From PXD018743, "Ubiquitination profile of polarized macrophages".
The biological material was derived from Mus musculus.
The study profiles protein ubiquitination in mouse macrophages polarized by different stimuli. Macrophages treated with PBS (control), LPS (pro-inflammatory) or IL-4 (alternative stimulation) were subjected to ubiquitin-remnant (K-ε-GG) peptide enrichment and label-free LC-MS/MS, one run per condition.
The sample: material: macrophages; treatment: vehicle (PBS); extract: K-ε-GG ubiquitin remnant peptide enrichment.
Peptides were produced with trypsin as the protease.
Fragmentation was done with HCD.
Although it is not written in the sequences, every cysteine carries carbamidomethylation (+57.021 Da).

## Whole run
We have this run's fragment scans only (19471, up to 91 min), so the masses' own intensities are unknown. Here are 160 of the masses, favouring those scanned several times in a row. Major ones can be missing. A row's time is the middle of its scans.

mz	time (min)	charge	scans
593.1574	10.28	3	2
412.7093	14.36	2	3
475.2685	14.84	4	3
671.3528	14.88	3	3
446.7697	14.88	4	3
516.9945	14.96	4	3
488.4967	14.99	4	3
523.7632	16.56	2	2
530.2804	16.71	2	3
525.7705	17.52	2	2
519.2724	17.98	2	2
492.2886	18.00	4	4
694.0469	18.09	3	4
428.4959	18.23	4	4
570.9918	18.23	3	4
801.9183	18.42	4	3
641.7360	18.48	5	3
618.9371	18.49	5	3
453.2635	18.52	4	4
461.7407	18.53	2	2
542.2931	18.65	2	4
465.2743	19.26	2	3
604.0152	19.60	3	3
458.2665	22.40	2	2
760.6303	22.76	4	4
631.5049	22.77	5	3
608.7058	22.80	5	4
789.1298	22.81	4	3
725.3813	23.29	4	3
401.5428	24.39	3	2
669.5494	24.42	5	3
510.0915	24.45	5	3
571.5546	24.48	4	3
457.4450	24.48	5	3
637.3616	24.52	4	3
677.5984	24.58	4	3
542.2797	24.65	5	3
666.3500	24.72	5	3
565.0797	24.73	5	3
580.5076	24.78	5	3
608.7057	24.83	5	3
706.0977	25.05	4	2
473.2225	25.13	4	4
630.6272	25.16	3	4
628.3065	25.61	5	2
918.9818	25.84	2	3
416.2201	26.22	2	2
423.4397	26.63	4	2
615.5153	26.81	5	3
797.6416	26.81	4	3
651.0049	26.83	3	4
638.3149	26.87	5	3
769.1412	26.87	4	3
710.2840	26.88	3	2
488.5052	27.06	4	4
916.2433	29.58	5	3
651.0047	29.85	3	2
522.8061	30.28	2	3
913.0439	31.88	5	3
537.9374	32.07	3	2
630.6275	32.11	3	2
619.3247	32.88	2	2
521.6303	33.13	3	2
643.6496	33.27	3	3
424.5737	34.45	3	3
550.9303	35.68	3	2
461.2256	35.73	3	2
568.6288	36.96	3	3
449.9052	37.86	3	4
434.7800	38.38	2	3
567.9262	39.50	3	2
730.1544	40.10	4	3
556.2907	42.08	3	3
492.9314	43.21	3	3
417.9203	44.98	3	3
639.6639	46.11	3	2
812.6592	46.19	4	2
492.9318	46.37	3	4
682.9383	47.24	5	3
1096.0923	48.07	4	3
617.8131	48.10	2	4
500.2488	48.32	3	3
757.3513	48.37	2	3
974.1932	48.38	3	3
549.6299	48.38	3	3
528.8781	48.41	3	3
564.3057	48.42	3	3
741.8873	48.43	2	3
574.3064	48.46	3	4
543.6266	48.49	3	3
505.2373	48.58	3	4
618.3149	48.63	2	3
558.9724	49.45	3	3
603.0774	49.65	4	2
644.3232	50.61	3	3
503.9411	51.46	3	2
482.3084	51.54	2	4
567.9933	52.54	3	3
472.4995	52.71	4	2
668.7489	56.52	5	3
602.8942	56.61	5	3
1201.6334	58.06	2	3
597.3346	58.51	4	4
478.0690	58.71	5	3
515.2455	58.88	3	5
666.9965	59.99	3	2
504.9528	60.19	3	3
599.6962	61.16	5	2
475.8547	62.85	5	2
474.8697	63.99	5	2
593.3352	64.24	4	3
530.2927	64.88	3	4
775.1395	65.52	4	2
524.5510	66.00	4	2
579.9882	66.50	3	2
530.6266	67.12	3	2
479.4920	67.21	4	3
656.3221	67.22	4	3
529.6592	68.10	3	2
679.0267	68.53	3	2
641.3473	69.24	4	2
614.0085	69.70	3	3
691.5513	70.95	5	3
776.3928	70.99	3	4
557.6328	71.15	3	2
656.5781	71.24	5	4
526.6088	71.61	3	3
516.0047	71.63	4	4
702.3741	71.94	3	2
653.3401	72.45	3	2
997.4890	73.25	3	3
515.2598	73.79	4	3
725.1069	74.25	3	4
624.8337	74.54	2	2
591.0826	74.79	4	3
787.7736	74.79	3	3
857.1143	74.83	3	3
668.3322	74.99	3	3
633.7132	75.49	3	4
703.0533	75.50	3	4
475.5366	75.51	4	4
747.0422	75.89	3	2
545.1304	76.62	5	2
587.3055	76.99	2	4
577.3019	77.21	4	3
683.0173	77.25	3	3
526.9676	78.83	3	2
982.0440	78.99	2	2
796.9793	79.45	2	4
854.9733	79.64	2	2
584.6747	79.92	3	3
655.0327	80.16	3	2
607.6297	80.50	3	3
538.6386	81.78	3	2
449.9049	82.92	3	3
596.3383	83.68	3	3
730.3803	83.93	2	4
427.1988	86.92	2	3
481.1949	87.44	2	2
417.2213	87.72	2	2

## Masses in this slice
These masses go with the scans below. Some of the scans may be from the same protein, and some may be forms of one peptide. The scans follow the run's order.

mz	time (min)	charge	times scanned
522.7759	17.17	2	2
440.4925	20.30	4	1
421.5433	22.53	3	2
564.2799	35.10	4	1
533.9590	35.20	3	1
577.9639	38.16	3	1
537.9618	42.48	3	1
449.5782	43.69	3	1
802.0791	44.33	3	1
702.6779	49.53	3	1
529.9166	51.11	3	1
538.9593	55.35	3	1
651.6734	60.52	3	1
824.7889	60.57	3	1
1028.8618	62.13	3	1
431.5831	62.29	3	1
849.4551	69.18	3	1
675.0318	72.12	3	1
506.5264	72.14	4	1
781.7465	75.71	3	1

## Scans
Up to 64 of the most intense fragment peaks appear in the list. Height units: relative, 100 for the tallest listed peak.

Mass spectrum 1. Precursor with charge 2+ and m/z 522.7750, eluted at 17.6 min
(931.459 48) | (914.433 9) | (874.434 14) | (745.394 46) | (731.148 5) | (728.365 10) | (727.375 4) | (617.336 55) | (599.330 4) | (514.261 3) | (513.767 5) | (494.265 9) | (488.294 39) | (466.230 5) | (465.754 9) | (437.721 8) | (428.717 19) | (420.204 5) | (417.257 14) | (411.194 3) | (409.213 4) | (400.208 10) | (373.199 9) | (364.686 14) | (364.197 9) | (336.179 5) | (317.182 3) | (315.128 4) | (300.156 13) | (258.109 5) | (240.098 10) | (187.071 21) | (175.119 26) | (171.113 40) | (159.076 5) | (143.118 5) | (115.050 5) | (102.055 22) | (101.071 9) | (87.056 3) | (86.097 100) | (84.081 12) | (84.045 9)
Likeliest peptide: LGEQEAK[GG]R
Est. probability: 99%
Lower-ranked matches: nothing close
Annotated peaks:
84.045	imm E-H2O
86.097	imm L/I
101.071	imm Q
102.055	imm E
143.118	a2+
159.076	internal GE-CO
171.113	b2+
175.119	y1+
187.071	internal GE
240.098	internal EQ-H2O
258.109	internal EQ
300.156	b3+
315.128	internal GEQ
364.197	y5-H2O++
364.686	y5-NH3++
373.199	y5++
417.257	y2+
428.717	y6-H2O++
437.721	y6++
466.230	y7++
488.294	y3+
513.767	precursor-H2O++
514.261	precursor-NH3++
599.330	y4-H2O+
617.336	y4+
728.365	y5-NH3+
745.394	y5+
874.434	y6+
914.433	y7-NH3+
931.459	y7+

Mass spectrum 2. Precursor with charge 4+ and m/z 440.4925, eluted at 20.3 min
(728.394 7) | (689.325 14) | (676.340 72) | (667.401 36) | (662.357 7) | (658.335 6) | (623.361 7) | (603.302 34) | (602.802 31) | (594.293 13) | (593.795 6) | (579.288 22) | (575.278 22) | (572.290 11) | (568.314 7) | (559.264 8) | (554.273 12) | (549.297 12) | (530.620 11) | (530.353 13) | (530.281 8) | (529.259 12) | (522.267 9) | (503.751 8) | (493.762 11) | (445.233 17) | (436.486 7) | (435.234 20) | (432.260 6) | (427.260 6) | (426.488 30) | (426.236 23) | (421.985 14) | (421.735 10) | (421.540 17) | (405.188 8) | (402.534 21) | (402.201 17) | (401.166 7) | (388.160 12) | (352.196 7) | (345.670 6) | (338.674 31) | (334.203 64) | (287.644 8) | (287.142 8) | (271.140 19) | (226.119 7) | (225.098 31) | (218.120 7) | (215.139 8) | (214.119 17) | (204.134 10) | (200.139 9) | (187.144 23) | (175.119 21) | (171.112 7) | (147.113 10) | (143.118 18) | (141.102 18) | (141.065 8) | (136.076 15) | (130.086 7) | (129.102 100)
Likeliest peptide: IK[GG]AKPTSDKPGSPYR
Est. probability: 75%
Lower-ranked matches: IKAK[GG]PTSDKPGSPYR - 20%
Localization is not certain.
Annotated peaks (best match):
136.076	imm Y
175.119	y1+
218.120	y3++
338.674	y6++
401.166	internal PTSD
402.201	y11+++
402.534	y11+++ 13C
427.260	b3+
435.234	y3+
503.751	y9++
522.267	y4+
529.259	internal PTSDK
549.297	y14+++
554.273	y10++
579.288	y5+
593.795	y11-H2O++
594.293	y11-NH3++
602.802	y11++
603.302	y11++ 13C
658.335	y6-H2O+
676.340	y6+

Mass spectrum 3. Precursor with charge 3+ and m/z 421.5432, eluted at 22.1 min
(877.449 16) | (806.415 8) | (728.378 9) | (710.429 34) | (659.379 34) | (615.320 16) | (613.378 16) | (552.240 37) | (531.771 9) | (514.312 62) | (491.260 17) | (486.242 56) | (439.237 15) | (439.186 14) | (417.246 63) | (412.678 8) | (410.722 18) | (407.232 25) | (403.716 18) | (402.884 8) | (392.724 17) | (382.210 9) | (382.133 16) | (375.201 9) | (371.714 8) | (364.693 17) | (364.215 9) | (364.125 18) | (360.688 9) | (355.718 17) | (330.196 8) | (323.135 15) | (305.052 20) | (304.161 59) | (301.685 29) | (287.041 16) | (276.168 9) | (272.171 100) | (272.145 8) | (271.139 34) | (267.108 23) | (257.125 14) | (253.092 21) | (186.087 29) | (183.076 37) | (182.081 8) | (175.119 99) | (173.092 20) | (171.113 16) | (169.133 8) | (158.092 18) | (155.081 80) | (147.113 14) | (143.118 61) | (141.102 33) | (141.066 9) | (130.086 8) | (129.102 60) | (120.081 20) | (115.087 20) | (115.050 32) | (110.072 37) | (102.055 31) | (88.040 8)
Likeliest peptide: EAANAM[Oxidation]K[GG]LER
Est. probability: 99%
Lower-ranked matches: nothing close
Annotated peaks:
102.055	a1+
158.092	y1-NH3+
173.092	a2+
175.119	y1+
183.076	b2-H2O+
257.125	internal AAN
304.161	y2+
330.196	y4++
371.714	y5-CH4SO++
403.716	y5++
407.232	y6-CH4SO++
417.246	y3+
439.186	b5-H2O+
439.237	y6++
531.771	y8++
659.379	y4+
806.415	y5+
877.449	y6+

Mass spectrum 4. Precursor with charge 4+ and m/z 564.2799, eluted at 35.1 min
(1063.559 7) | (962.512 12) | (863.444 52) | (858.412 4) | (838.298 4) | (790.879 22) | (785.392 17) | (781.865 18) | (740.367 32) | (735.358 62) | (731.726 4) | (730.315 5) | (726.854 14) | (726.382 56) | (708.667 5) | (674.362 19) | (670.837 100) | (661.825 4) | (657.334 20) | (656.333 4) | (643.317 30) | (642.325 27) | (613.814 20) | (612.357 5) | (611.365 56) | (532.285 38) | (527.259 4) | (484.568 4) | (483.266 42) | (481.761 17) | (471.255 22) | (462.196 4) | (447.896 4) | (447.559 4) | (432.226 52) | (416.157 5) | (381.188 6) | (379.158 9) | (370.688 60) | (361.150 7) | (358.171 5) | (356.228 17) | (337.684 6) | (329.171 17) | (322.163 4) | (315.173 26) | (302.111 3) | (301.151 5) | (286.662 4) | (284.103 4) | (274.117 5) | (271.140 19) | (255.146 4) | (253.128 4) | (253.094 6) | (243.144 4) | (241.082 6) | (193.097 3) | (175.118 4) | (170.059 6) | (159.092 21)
Likeliest peptide: LK[GG]DWQEGGYTVHDKPNPR
Est. probability: 99%
Lower-ranked matches: nothing close
Annotated peaks:
159.092	imm W
175.118	y1+
253.094	internal HD
255.146	y2-NH3+
274.117	internal DW-CO
302.111	internal DW
329.171	b4++
356.228	b2+
358.171	internal K[GG]D
379.158	internal GGYT
381.188	internal HDK
432.226	y7++
447.559	y12+++
447.896	y12+++ 13C
471.255	b3+
481.761	y8++
483.266	y4+
532.285	y9++
611.365	y5+
613.814	y10++
642.325	y11++
657.334	b4+
661.825	y12-H2O++
670.837	y12++
726.382	y6+
735.358	y13++
785.392	b5+
790.879	y14-NH3++
863.444	y7+
962.512	y8+
1063.559	y9+

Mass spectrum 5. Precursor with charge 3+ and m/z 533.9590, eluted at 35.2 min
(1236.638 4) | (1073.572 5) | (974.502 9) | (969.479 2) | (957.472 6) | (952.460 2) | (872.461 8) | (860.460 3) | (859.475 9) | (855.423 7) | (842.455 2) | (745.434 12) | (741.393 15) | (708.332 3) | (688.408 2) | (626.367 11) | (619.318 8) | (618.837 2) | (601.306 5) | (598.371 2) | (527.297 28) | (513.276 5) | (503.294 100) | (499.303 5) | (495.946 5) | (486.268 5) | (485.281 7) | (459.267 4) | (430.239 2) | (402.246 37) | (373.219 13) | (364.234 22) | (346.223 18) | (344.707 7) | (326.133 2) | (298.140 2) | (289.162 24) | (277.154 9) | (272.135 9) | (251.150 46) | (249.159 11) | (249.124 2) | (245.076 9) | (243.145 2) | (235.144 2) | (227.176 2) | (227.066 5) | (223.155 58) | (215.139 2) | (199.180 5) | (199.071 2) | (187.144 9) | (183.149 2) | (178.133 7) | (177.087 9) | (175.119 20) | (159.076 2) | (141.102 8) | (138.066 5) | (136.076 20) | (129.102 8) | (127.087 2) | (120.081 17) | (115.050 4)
Likeliest peptide: HIIYVDNK[GG]TINR
Est. probability: 99%
Lower-ranked matches: nothing close
Annotated peaks:
136.076	imm Y
175.119	y1+
187.144	internal TI-CO
199.180	internal II-CO
215.139	internal TI
223.155	a2+
227.176	internal II
243.145	y4-H2O++
249.159	internal IY-CO
251.150	b2+
272.135	y2-NH3+
277.154	internal IY
289.162	y2+
346.223	b3-H2O+
364.234	b3+
373.219	y5++
402.246	y3+
430.239	y6++
485.281	y4-H2O+
486.268	y4-NH3+
499.303	a4+
503.294	y4+
527.297	b4+
598.371	a5+
626.367	b5+
741.393	b6+
745.434	y5+
842.455	y6-NH3+
859.475	y6+
957.472	y7-NH3+
974.502	y7+
1073.572	y8+
1236.638	y9+

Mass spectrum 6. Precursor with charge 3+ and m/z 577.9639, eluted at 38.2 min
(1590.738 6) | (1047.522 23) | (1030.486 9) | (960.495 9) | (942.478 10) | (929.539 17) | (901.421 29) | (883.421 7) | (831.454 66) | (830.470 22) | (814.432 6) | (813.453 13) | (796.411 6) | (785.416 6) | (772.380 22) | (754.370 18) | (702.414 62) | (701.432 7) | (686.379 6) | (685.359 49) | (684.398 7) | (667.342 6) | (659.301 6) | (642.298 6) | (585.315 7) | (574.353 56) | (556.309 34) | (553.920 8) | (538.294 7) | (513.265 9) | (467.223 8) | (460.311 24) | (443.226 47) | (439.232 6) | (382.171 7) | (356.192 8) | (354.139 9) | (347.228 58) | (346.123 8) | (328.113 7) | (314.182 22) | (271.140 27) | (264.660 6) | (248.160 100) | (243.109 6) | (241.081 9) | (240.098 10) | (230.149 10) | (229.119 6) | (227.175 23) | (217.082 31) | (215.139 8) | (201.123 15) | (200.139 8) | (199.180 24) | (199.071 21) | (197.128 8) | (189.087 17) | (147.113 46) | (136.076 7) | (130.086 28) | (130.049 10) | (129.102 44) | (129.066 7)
Likeliest peptide: AK[GG]EIESEEQNLVTK
Est. probability: 99%
Lower-ranked matches: nothing close
Annotated peaks:
129.102	y1-H2O+
130.086	y1-NH3+
147.113	y1+
189.087	internal ES-CO
199.071	internal ES-H2O
201.123	internal VT
217.082	internal ES
230.149	y2-H2O+
243.109	internal QN
248.160	y2+
314.182	b2+
328.113	internal ESE-H2O
346.123	internal ESE
347.228	y3+
356.192	internal QNL
443.226	b3+
460.311	y4+
538.294	b4-H2O+
556.309	b4+
574.353	y5+
667.342	b5-H2O+
684.398	y6-H2O+
685.359	b5+
702.414	y6+
754.370	b6-H2O+
772.380	b6+
813.453	y7-H2O+
814.432	y7-NH3+
831.454	y7+
883.421	b7-H2O+
901.421	b7+
942.478	y8-H2O+
960.495	y8+
1047.522	y9+

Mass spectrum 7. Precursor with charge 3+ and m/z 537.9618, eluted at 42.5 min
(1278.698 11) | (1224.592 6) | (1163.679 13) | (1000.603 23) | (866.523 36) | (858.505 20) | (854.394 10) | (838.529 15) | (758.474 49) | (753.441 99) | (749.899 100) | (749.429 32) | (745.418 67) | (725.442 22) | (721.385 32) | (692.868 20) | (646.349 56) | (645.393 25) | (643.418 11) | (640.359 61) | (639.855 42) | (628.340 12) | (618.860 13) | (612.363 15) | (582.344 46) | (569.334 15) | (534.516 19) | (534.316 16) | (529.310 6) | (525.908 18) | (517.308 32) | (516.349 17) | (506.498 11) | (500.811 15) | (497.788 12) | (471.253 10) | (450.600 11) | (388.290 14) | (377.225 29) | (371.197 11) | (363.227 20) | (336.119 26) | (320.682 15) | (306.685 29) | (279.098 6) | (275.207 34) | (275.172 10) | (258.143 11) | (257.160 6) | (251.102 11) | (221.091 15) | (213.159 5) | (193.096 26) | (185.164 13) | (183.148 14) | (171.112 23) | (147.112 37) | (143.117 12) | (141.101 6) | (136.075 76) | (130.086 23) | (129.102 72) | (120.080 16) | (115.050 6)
Likeliest peptide: IGYDYK[GG]LEQIKK
Est. probability: 99%
Lower-ranked matches: nothing close
Annotated peaks:
129.102	y1-H2O+
130.086	y1-NH3+
136.075	imm Y
143.117	a2+
147.112	y1+
171.112	b2+
275.207	y2+
336.119	internal GYD
388.290	y3+
500.811	y7++
516.349	y4+
582.344	y8++
639.855	y9++
640.359	y9++ 13C
645.393	y5+
721.385	y10++
749.899	y11++
758.474	y6+
854.394	b6+
1000.603	y7+
1163.679	y8+
1224.592	b9+
1278.698	y9+

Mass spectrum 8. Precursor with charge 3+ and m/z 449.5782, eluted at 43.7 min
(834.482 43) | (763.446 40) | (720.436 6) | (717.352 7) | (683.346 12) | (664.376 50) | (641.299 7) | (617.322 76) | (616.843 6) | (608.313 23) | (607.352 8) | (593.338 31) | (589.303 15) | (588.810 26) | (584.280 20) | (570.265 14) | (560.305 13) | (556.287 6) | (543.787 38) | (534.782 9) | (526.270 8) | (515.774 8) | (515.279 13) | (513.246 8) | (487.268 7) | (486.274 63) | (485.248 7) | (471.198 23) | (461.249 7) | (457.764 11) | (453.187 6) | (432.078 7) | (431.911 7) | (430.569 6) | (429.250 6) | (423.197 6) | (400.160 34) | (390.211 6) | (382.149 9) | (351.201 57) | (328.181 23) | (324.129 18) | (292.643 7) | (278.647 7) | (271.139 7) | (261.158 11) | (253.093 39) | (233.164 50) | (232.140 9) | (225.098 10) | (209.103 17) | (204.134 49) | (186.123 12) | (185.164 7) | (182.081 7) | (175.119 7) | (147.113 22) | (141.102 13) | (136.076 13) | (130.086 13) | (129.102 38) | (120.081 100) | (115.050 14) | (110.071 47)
Likeliest peptide: LFDHAVAK[GG]FGK
Est. probability: 99%
Lower-ranked matches: nothing close
Annotated peaks:
110.071	imm H
120.081	imm F
129.102	y1-H2O+
130.086	y1-NH3+
147.113	y1+
186.123	y2-H2O+
204.134	y2+
209.103	internal HA
225.098	internal DH-CO
233.164	a2+
253.093	internal DH
261.158	b2+
292.643	b5++
324.129	internal DHA
351.201	y3+
390.211	internal K[GG]F
400.160	internal FDH
423.197	internal DHAV
461.249	internal AK[GG]F
471.198	internal FDHA
485.248	a4+
486.274	y8++
513.246	b4+
534.782	y9-H2O++
543.787	y9++
556.287	a5+
584.280	b5+
593.338	y4+
608.313	y10-H2O++
617.322	y10++
664.376	y5+
683.346	b6+
763.446	y6+
834.482	y7+

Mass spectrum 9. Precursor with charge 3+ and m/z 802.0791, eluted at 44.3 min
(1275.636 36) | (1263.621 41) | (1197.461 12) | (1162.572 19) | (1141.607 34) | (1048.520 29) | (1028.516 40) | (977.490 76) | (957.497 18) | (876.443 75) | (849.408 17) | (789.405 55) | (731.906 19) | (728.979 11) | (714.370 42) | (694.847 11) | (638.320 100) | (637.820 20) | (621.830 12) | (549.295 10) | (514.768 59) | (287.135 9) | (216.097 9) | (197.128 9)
Likeliest peptide: TRK[GG]EAAWAITNATSGGSAEQIK
Est. probability: 90%
Lower-ranked matches: nothing close
Annotated peaks:
216.097	internal TN
287.135	internal TNA
514.768	b8++
621.830	b10++
714.370	b12++
789.405	y8+
876.443	y9+
957.497	b7+
977.490	y10+
1028.516	b8+
1048.520	y11+
1141.607	b9+
1162.572	y12+
1263.621	y13+

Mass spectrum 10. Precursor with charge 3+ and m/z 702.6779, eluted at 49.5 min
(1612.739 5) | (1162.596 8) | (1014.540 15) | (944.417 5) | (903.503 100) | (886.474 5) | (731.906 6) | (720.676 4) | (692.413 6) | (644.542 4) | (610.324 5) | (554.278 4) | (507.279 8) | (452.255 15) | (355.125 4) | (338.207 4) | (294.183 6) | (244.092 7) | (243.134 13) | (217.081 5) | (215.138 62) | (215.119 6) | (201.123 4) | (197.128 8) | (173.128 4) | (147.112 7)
Likeliest peptide: EILSEENEMQPNGK[GG]VFK
Est. probability: 90%
Lower-ranked matches: nothing close
Annotated peaks:
147.112	y1+
173.128	internal LS-CO
197.128	y3++
201.123	internal LS
215.138	a2+
217.081	internal SE
243.134	b2+
244.092	internal EN
294.183	y2+
338.207	b3-H2O+
452.255	y7++
554.278	b5-H2O+
692.413	y5+
886.474	y7-NH3+
903.503	y7+
944.417	b8+
1014.540	y8-NH3+
1162.596	y9+

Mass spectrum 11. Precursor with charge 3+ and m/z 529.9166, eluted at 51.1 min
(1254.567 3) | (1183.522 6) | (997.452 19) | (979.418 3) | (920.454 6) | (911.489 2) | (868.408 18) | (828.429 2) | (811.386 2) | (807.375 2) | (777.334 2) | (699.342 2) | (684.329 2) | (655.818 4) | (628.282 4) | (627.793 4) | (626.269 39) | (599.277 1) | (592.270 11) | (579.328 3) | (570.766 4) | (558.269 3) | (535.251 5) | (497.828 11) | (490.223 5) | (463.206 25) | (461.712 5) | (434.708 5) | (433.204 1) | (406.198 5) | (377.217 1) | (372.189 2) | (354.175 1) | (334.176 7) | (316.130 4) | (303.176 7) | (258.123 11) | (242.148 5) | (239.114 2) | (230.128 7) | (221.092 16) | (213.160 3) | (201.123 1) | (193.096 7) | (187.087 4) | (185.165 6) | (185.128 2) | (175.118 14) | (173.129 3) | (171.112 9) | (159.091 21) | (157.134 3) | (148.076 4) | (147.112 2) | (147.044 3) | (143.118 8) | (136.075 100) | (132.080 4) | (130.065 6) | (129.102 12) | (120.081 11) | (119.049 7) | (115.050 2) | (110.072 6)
Likeliest peptide: YGLAWEK[GG]YCQR
Est. probability: 99%
Lower-ranked matches: nothing close
Annotated peaks:
136.075	imm Y
143.118	internal GL-CO
157.134	internal LA-CO
159.091	imm W
171.112	internal GL
175.118	y1+
185.128	internal LA
193.096	a2+
221.092	b2+
230.128	internal AW-CO
242.148	internal GLA
258.123	internal AW
303.176	y2+
316.130	internal WE
334.176	b3+
354.175	internal EK[GG]-H2O
372.189	internal EK[GG]
434.708	y5++
463.206	y3+
490.223	y6-H2O++
535.251	internal EK[GG]Y
558.269	internal WEK[GG]
592.270	y7++
626.269	y4+
684.329	y9++
868.408	y5+
997.452	y6+
1183.522	y7+
1254.567	y8+

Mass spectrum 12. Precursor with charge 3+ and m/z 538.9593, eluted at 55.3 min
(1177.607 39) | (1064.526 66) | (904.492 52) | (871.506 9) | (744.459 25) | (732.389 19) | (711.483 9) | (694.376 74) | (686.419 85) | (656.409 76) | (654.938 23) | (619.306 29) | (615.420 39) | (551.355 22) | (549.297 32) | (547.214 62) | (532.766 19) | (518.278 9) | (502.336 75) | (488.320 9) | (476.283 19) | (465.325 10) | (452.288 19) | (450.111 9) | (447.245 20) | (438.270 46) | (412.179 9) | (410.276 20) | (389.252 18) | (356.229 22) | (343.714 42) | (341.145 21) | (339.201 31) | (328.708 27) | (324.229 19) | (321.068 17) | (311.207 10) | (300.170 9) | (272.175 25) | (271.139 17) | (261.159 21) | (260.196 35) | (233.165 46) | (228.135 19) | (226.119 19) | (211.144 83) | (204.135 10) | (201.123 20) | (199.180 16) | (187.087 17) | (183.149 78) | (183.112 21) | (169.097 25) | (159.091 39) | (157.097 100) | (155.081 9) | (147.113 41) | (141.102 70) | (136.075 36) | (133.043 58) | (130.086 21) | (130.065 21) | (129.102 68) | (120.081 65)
Likeliest peptide: VGAPLICCEIK[GG]LK
Est. probability: 99%
Lower-ranked matches: nothing close
Annotated peaks:
129.102	a2+
130.086	y1-NH3+
133.043	imm C(cam)
147.113	y1+
157.097	b2+
226.119	internal GAP
228.135	b3+
260.196	y2+
324.229	internal PLI
339.201	internal GAPL
410.276	a5+
438.270	b5+
450.111	internal CCE
502.336	y3+
532.766	y7++
551.355	b6+
615.420	y4+
694.376	y10++
744.459	y5+
904.492	y6+
1064.526	y7+
1177.607	y8+

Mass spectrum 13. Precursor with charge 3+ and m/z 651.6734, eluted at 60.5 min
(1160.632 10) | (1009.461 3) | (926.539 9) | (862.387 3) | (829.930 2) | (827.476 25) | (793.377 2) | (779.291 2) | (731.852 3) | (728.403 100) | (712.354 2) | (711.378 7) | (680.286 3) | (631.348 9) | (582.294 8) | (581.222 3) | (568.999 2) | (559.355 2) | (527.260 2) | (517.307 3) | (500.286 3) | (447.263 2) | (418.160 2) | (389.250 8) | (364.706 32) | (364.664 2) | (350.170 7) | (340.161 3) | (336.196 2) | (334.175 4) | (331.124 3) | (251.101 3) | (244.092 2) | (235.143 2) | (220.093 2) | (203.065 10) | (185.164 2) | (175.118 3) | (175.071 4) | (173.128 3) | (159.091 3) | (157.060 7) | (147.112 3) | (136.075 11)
Likeliest peptide: SDQSYVISFVVPNQK[GG]K
Est. probability: 99%
Lower-ranked matches: nothing close
Annotated peaks:
136.075	imm Y
147.112	y1+
175.071	a2+
203.065	b2+
244.092	internal DQ
251.101	internal SY
331.124	b3+
334.175	internal SFV
340.161	internal PNQ
350.170	internal SYV
364.706	y5++
389.250	y2+
418.160	b4+
500.286	y3-NH3+
517.307	y3+
581.222	b5+
582.294	internal PNQK[GG]
631.348	y4+
680.286	b6+
711.378	y5-NH3+
728.403	y5+
793.377	b7+
827.476	y6+
862.387	b8-H2O+
926.539	y7+
1009.461	b9-H2O+
1160.632	y9+

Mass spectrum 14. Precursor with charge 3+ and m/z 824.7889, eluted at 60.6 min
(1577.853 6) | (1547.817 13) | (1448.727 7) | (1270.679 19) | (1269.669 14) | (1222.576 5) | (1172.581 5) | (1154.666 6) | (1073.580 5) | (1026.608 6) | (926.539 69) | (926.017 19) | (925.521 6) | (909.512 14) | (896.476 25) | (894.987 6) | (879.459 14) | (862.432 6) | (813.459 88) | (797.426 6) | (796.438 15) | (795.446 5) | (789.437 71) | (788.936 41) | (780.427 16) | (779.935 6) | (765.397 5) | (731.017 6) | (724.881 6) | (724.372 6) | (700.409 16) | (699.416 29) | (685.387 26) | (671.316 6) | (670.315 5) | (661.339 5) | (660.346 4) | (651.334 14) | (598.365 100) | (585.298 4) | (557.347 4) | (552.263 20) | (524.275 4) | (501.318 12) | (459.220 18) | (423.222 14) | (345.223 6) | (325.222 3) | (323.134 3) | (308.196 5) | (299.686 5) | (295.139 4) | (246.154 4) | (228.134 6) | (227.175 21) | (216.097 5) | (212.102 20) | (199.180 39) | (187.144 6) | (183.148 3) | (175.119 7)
Likeliest peptide: LLSK[GG]EPNPPIDEVINTPGVVAR
Est. probability: 99%
Lower-ranked matches: nothing close
Annotated peaks:
175.119	y1+
199.180	a2+
212.102	internal PN
216.097	internal NT
227.175	b2+
228.134	internal IN
246.154	y2+
299.686	y6++
308.196	internal PPI
345.223	y3+
423.222	internal PPID
459.220	internal SK[GG]E
501.318	y5+
552.263	internal PPIDE
598.365	y6+
651.334	b11-NH3++
685.387	b5+
699.416	y7+
724.372	b12++
765.397	b13-NH3++
779.935	y15-H2O++
780.427	y15-NH3++
788.936	y15++
789.437	y15++ 13C
795.446	y8-H2O+
796.438	y8-NH3+
813.459	y8+
879.459	b7-NH3+
896.476	b7+
909.512	y9-NH3+
926.539	y9+
1154.666	y11+
1269.669	y12+
1270.679	y12+ 13C

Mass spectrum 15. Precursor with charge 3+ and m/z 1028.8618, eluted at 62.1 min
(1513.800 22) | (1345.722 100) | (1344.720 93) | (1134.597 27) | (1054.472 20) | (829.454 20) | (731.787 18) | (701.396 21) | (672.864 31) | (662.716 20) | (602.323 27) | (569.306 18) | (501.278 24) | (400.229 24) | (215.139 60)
Likeliest peptide: EIESEEQNLVTK[GG]GPAPLGTFQVTTPQR isolated at M+1
Est. probability: 90%
Lower-ranked matches: nothing close
Annotated peaks:
215.139	a2+
400.229	y3+
501.278	y4+
602.323	y5+
672.864	y12++
701.396	y6+
829.454	y7+
1054.472	b9-H2O+
1134.597	y10+
1344.720	y12+
1345.722	y12+ 13C

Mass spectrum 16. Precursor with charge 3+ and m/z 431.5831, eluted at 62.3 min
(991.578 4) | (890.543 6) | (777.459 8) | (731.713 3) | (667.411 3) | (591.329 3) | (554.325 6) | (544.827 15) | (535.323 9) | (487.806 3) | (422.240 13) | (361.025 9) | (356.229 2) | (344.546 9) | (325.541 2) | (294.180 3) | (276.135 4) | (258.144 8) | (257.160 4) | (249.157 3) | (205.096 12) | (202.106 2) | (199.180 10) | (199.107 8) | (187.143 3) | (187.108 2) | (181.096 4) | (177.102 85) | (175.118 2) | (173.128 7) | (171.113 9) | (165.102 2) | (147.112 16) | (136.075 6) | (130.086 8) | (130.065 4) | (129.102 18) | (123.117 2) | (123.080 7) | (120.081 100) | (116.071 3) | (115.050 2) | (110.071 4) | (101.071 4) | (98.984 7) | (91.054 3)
Likeliest peptide: GFPTIK[GG]IFQK
Est. probability: 99%
Lower-ranked matches: nothing close
Annotated peaks:
101.071	imm Q
120.081	imm F
129.102	y1-H2O+
130.086	y1-NH3+
147.112	y1+
171.113	internal PT-CO
177.102	a2+
181.096	internal PT-H2O
199.107	internal PT
205.096	b2+
257.160	y2-H2O+
258.144	y2-NH3+
276.135	internal FQ
356.229	internal IK[GG]
422.240	y3+
535.323	y4+
544.827	y8++
554.325	internal PTIK[GG]
667.411	internal PTIK[GG]I
777.459	y5+
890.543	y6+

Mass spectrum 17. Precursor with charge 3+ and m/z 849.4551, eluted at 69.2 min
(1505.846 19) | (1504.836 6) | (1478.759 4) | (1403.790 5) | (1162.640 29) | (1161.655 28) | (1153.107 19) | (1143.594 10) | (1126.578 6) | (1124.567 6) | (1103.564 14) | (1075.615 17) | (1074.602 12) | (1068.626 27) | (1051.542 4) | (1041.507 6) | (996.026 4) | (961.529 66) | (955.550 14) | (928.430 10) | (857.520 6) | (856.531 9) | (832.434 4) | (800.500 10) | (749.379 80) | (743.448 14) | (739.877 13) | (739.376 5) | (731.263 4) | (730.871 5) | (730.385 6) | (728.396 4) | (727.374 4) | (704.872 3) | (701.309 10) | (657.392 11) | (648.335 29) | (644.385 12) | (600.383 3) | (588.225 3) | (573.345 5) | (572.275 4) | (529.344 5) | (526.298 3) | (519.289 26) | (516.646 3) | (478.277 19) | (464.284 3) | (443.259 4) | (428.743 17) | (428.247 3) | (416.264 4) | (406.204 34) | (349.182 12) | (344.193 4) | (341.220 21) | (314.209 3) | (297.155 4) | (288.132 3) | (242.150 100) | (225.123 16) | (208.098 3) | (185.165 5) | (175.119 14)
Likeliest peptide: unidentified

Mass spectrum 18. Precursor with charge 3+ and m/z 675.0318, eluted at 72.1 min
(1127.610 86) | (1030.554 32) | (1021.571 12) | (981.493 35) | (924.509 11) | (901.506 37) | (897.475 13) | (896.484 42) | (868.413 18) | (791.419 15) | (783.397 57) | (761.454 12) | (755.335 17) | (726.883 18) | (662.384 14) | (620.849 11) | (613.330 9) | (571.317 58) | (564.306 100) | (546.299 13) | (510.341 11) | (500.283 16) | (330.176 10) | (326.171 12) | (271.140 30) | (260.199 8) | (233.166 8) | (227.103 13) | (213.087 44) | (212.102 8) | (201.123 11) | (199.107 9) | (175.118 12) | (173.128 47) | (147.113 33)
Likeliest peptide: SK[GG]GLAPDLPEDLYHLIK
Est. probability: 99%
Lower-ranked matches: nothing close
Annotated peaks:
147.113	y1+
199.107	internal PE-CO
213.087	internal PD
227.103	internal PE
260.199	y2+
326.171	b6-NH3++
330.176	b2+
500.283	b4+
510.341	y4+
546.299	y14+++
564.306	y9++
571.317	b5+
620.849	y10++
726.883	y12++
755.335	internal PEDLYH
783.397	b7+
896.484	b8+
901.506	y7+
1030.554	y8+
1127.610	y9+

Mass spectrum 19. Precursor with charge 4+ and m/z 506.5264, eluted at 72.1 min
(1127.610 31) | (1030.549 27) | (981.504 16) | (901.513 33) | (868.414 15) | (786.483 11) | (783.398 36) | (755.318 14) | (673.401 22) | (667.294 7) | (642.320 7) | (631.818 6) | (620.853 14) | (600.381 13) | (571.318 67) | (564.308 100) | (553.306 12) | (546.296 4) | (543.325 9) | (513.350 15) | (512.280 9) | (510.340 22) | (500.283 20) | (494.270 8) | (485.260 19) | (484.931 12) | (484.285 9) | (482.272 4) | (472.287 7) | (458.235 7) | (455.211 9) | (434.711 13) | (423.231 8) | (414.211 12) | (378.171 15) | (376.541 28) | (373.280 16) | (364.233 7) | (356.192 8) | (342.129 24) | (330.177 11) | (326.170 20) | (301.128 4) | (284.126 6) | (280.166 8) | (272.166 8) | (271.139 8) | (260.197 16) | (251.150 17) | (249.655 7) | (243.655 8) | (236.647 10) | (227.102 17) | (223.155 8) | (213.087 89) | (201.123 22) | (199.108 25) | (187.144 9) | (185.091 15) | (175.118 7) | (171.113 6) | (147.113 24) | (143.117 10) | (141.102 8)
The same neutral mass as scan 18, at another charge and at about the same time. Recurring here: scan 18's y1+, y2+, y4+, y7+, y8+, y9+, y9++ and y10++.
Likeliest peptide: SK[GG]GLAPDLPEDLYHLIK
Est. probability: 99%
Lower-ranked matches: nothing close
Annotated peaks:
143.117	internal GL-CO
147.113	y1+
171.113	internal GL
185.091	internal PD-CO
187.144	y3++
199.108	internal PE-CO
213.087	internal PD
223.155	internal HL-CO
227.102	internal PE
251.150	internal HL
260.197	y2+
284.126	internal APD
301.128	internal YH
326.170	internal PDL
330.177	b2+
342.129	internal PED
364.233	internal HLI
373.280	y3+
376.541	y9+++
414.211	internal LYH
455.211	internal DLPE
472.287	a4+
482.272	b4-H2O+
484.285	internal K[GG]GLA
484.931	y12+++
500.283	b4+
510.340	y4+
543.325	a5+
553.306	b5-H2O+
564.308	y9++
571.318	b5+
620.853	y10++
667.294	internal PDLPED
673.401	y5+
783.398	b7+
786.483	y6+
901.513	y7+
1030.549	y8+
1127.610	y9+

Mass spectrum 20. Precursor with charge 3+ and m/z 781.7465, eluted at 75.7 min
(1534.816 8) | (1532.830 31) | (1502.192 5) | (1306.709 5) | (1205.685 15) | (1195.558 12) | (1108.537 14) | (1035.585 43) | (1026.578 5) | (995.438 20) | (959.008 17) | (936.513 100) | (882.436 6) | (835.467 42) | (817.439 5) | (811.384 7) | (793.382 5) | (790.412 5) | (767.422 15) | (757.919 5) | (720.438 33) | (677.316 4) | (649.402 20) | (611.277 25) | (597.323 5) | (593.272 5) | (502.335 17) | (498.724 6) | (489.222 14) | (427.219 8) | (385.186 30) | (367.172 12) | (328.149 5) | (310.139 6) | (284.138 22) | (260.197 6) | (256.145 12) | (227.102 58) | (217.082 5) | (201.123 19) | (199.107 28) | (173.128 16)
Likeliest peptide: LSPEPWTPETGLVTDAFK[GG]LK
Est. probability: 99%
Lower-ranked matches: nothing close
Annotated peaks:
173.128	a2+
199.107	internal TP
201.123	b2+
217.082	internal TD
227.102	internal PE
256.145	internal PW-CO
260.197	y2+
284.138	internal PW
310.139	internal TPE-H2O
328.149	internal TPE
385.186	internal PWT
427.219	b4+
502.335	y3+
597.323	internal PETGLV
611.277	internal PEPWT
649.402	y4+
720.438	y5+
757.919	y13-H2O++
793.382	b7-H2O+
817.439	y14++
835.467	y6+
936.513	y7+
959.008	y16++
1035.585	y8+
1195.558	b11+
1205.685	y10+
1532.830	y13+

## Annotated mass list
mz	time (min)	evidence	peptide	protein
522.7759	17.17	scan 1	LGEQEAK[GG]R	Kpna1
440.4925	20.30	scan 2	IK[GG]AKPTSDKPGSPYR (site uncertain)	Acsl4
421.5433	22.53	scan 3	EAANAM[Oxidation]K[GG]LER	Acsl4
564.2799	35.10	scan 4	LK[GG]DWQEGGYTVHDKPNPR	Acsl4
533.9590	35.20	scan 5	HIIYVDNK[GG]TINR	Acsl4
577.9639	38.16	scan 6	AK[GG]EIESEEQNLVTK	Lbr
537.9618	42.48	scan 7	IGYDYK[GG]LEQIKK	Acsl4
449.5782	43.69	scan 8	LFDHAVAK[GG]FGK	Acsl4
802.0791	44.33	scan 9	TRK[GG]EAAWAITNATSGGSAEQIK	Kpna1
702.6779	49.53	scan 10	EILSEENEMQPNGK[GG]VFK	Acsl4
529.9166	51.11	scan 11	YGLAWEK[GG]YCQR	Lbr
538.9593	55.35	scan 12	VGAPLICCEIK[GG]LK	Acsl4
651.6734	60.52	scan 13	SDQSYVISFVVPNQK[GG]K	Acsl4
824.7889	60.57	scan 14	LLSK[GG]EPNPPIDEVINTPGVVAR	Kpna1
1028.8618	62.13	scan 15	EIESEEQNLVTK[GG]GPAPLGTFQVTTPQR isolated at M+1	Lbr
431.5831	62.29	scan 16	GFPTIK[GG]IFQK	Pdia6
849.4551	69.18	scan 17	unknown	-
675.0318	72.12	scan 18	SK[GG]GLAPDLPEDLYHLIK	Rps13
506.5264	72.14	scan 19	SK[GG]GLAPDLPEDLYHLIK	Rps13
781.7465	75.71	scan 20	LSPEPWTPETGLVTDAFK[GG]LK	Acsl4

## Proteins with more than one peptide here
- Scans 1, 9 and 14: 3 peptides of Importin subunit alpha-5 (Kpna1, Q60960). These scans cover residues 109-130, 396-417 and 453-460 of its 538 residues.
- Scans 2, 3, 4, 5, 7, 8, 10, 12, 13 and 20: 10 peptides of Long-chain-fatty-acid--CoA ligase 4 (Acsl4, Q9QUJ7). These scans cover residues 46-60, 82-92, 100-116, 224-235, 402-413, 488-516, 607-622, 655-664 and 673-692 of its 711 residues.
- Scans 6, 11 and 15: 3 peptides of Delta(14)-sterol reductase LBR (Lbr, Q3U9G9). These scans cover residues 187-215 and 606-616 of its 626 residues.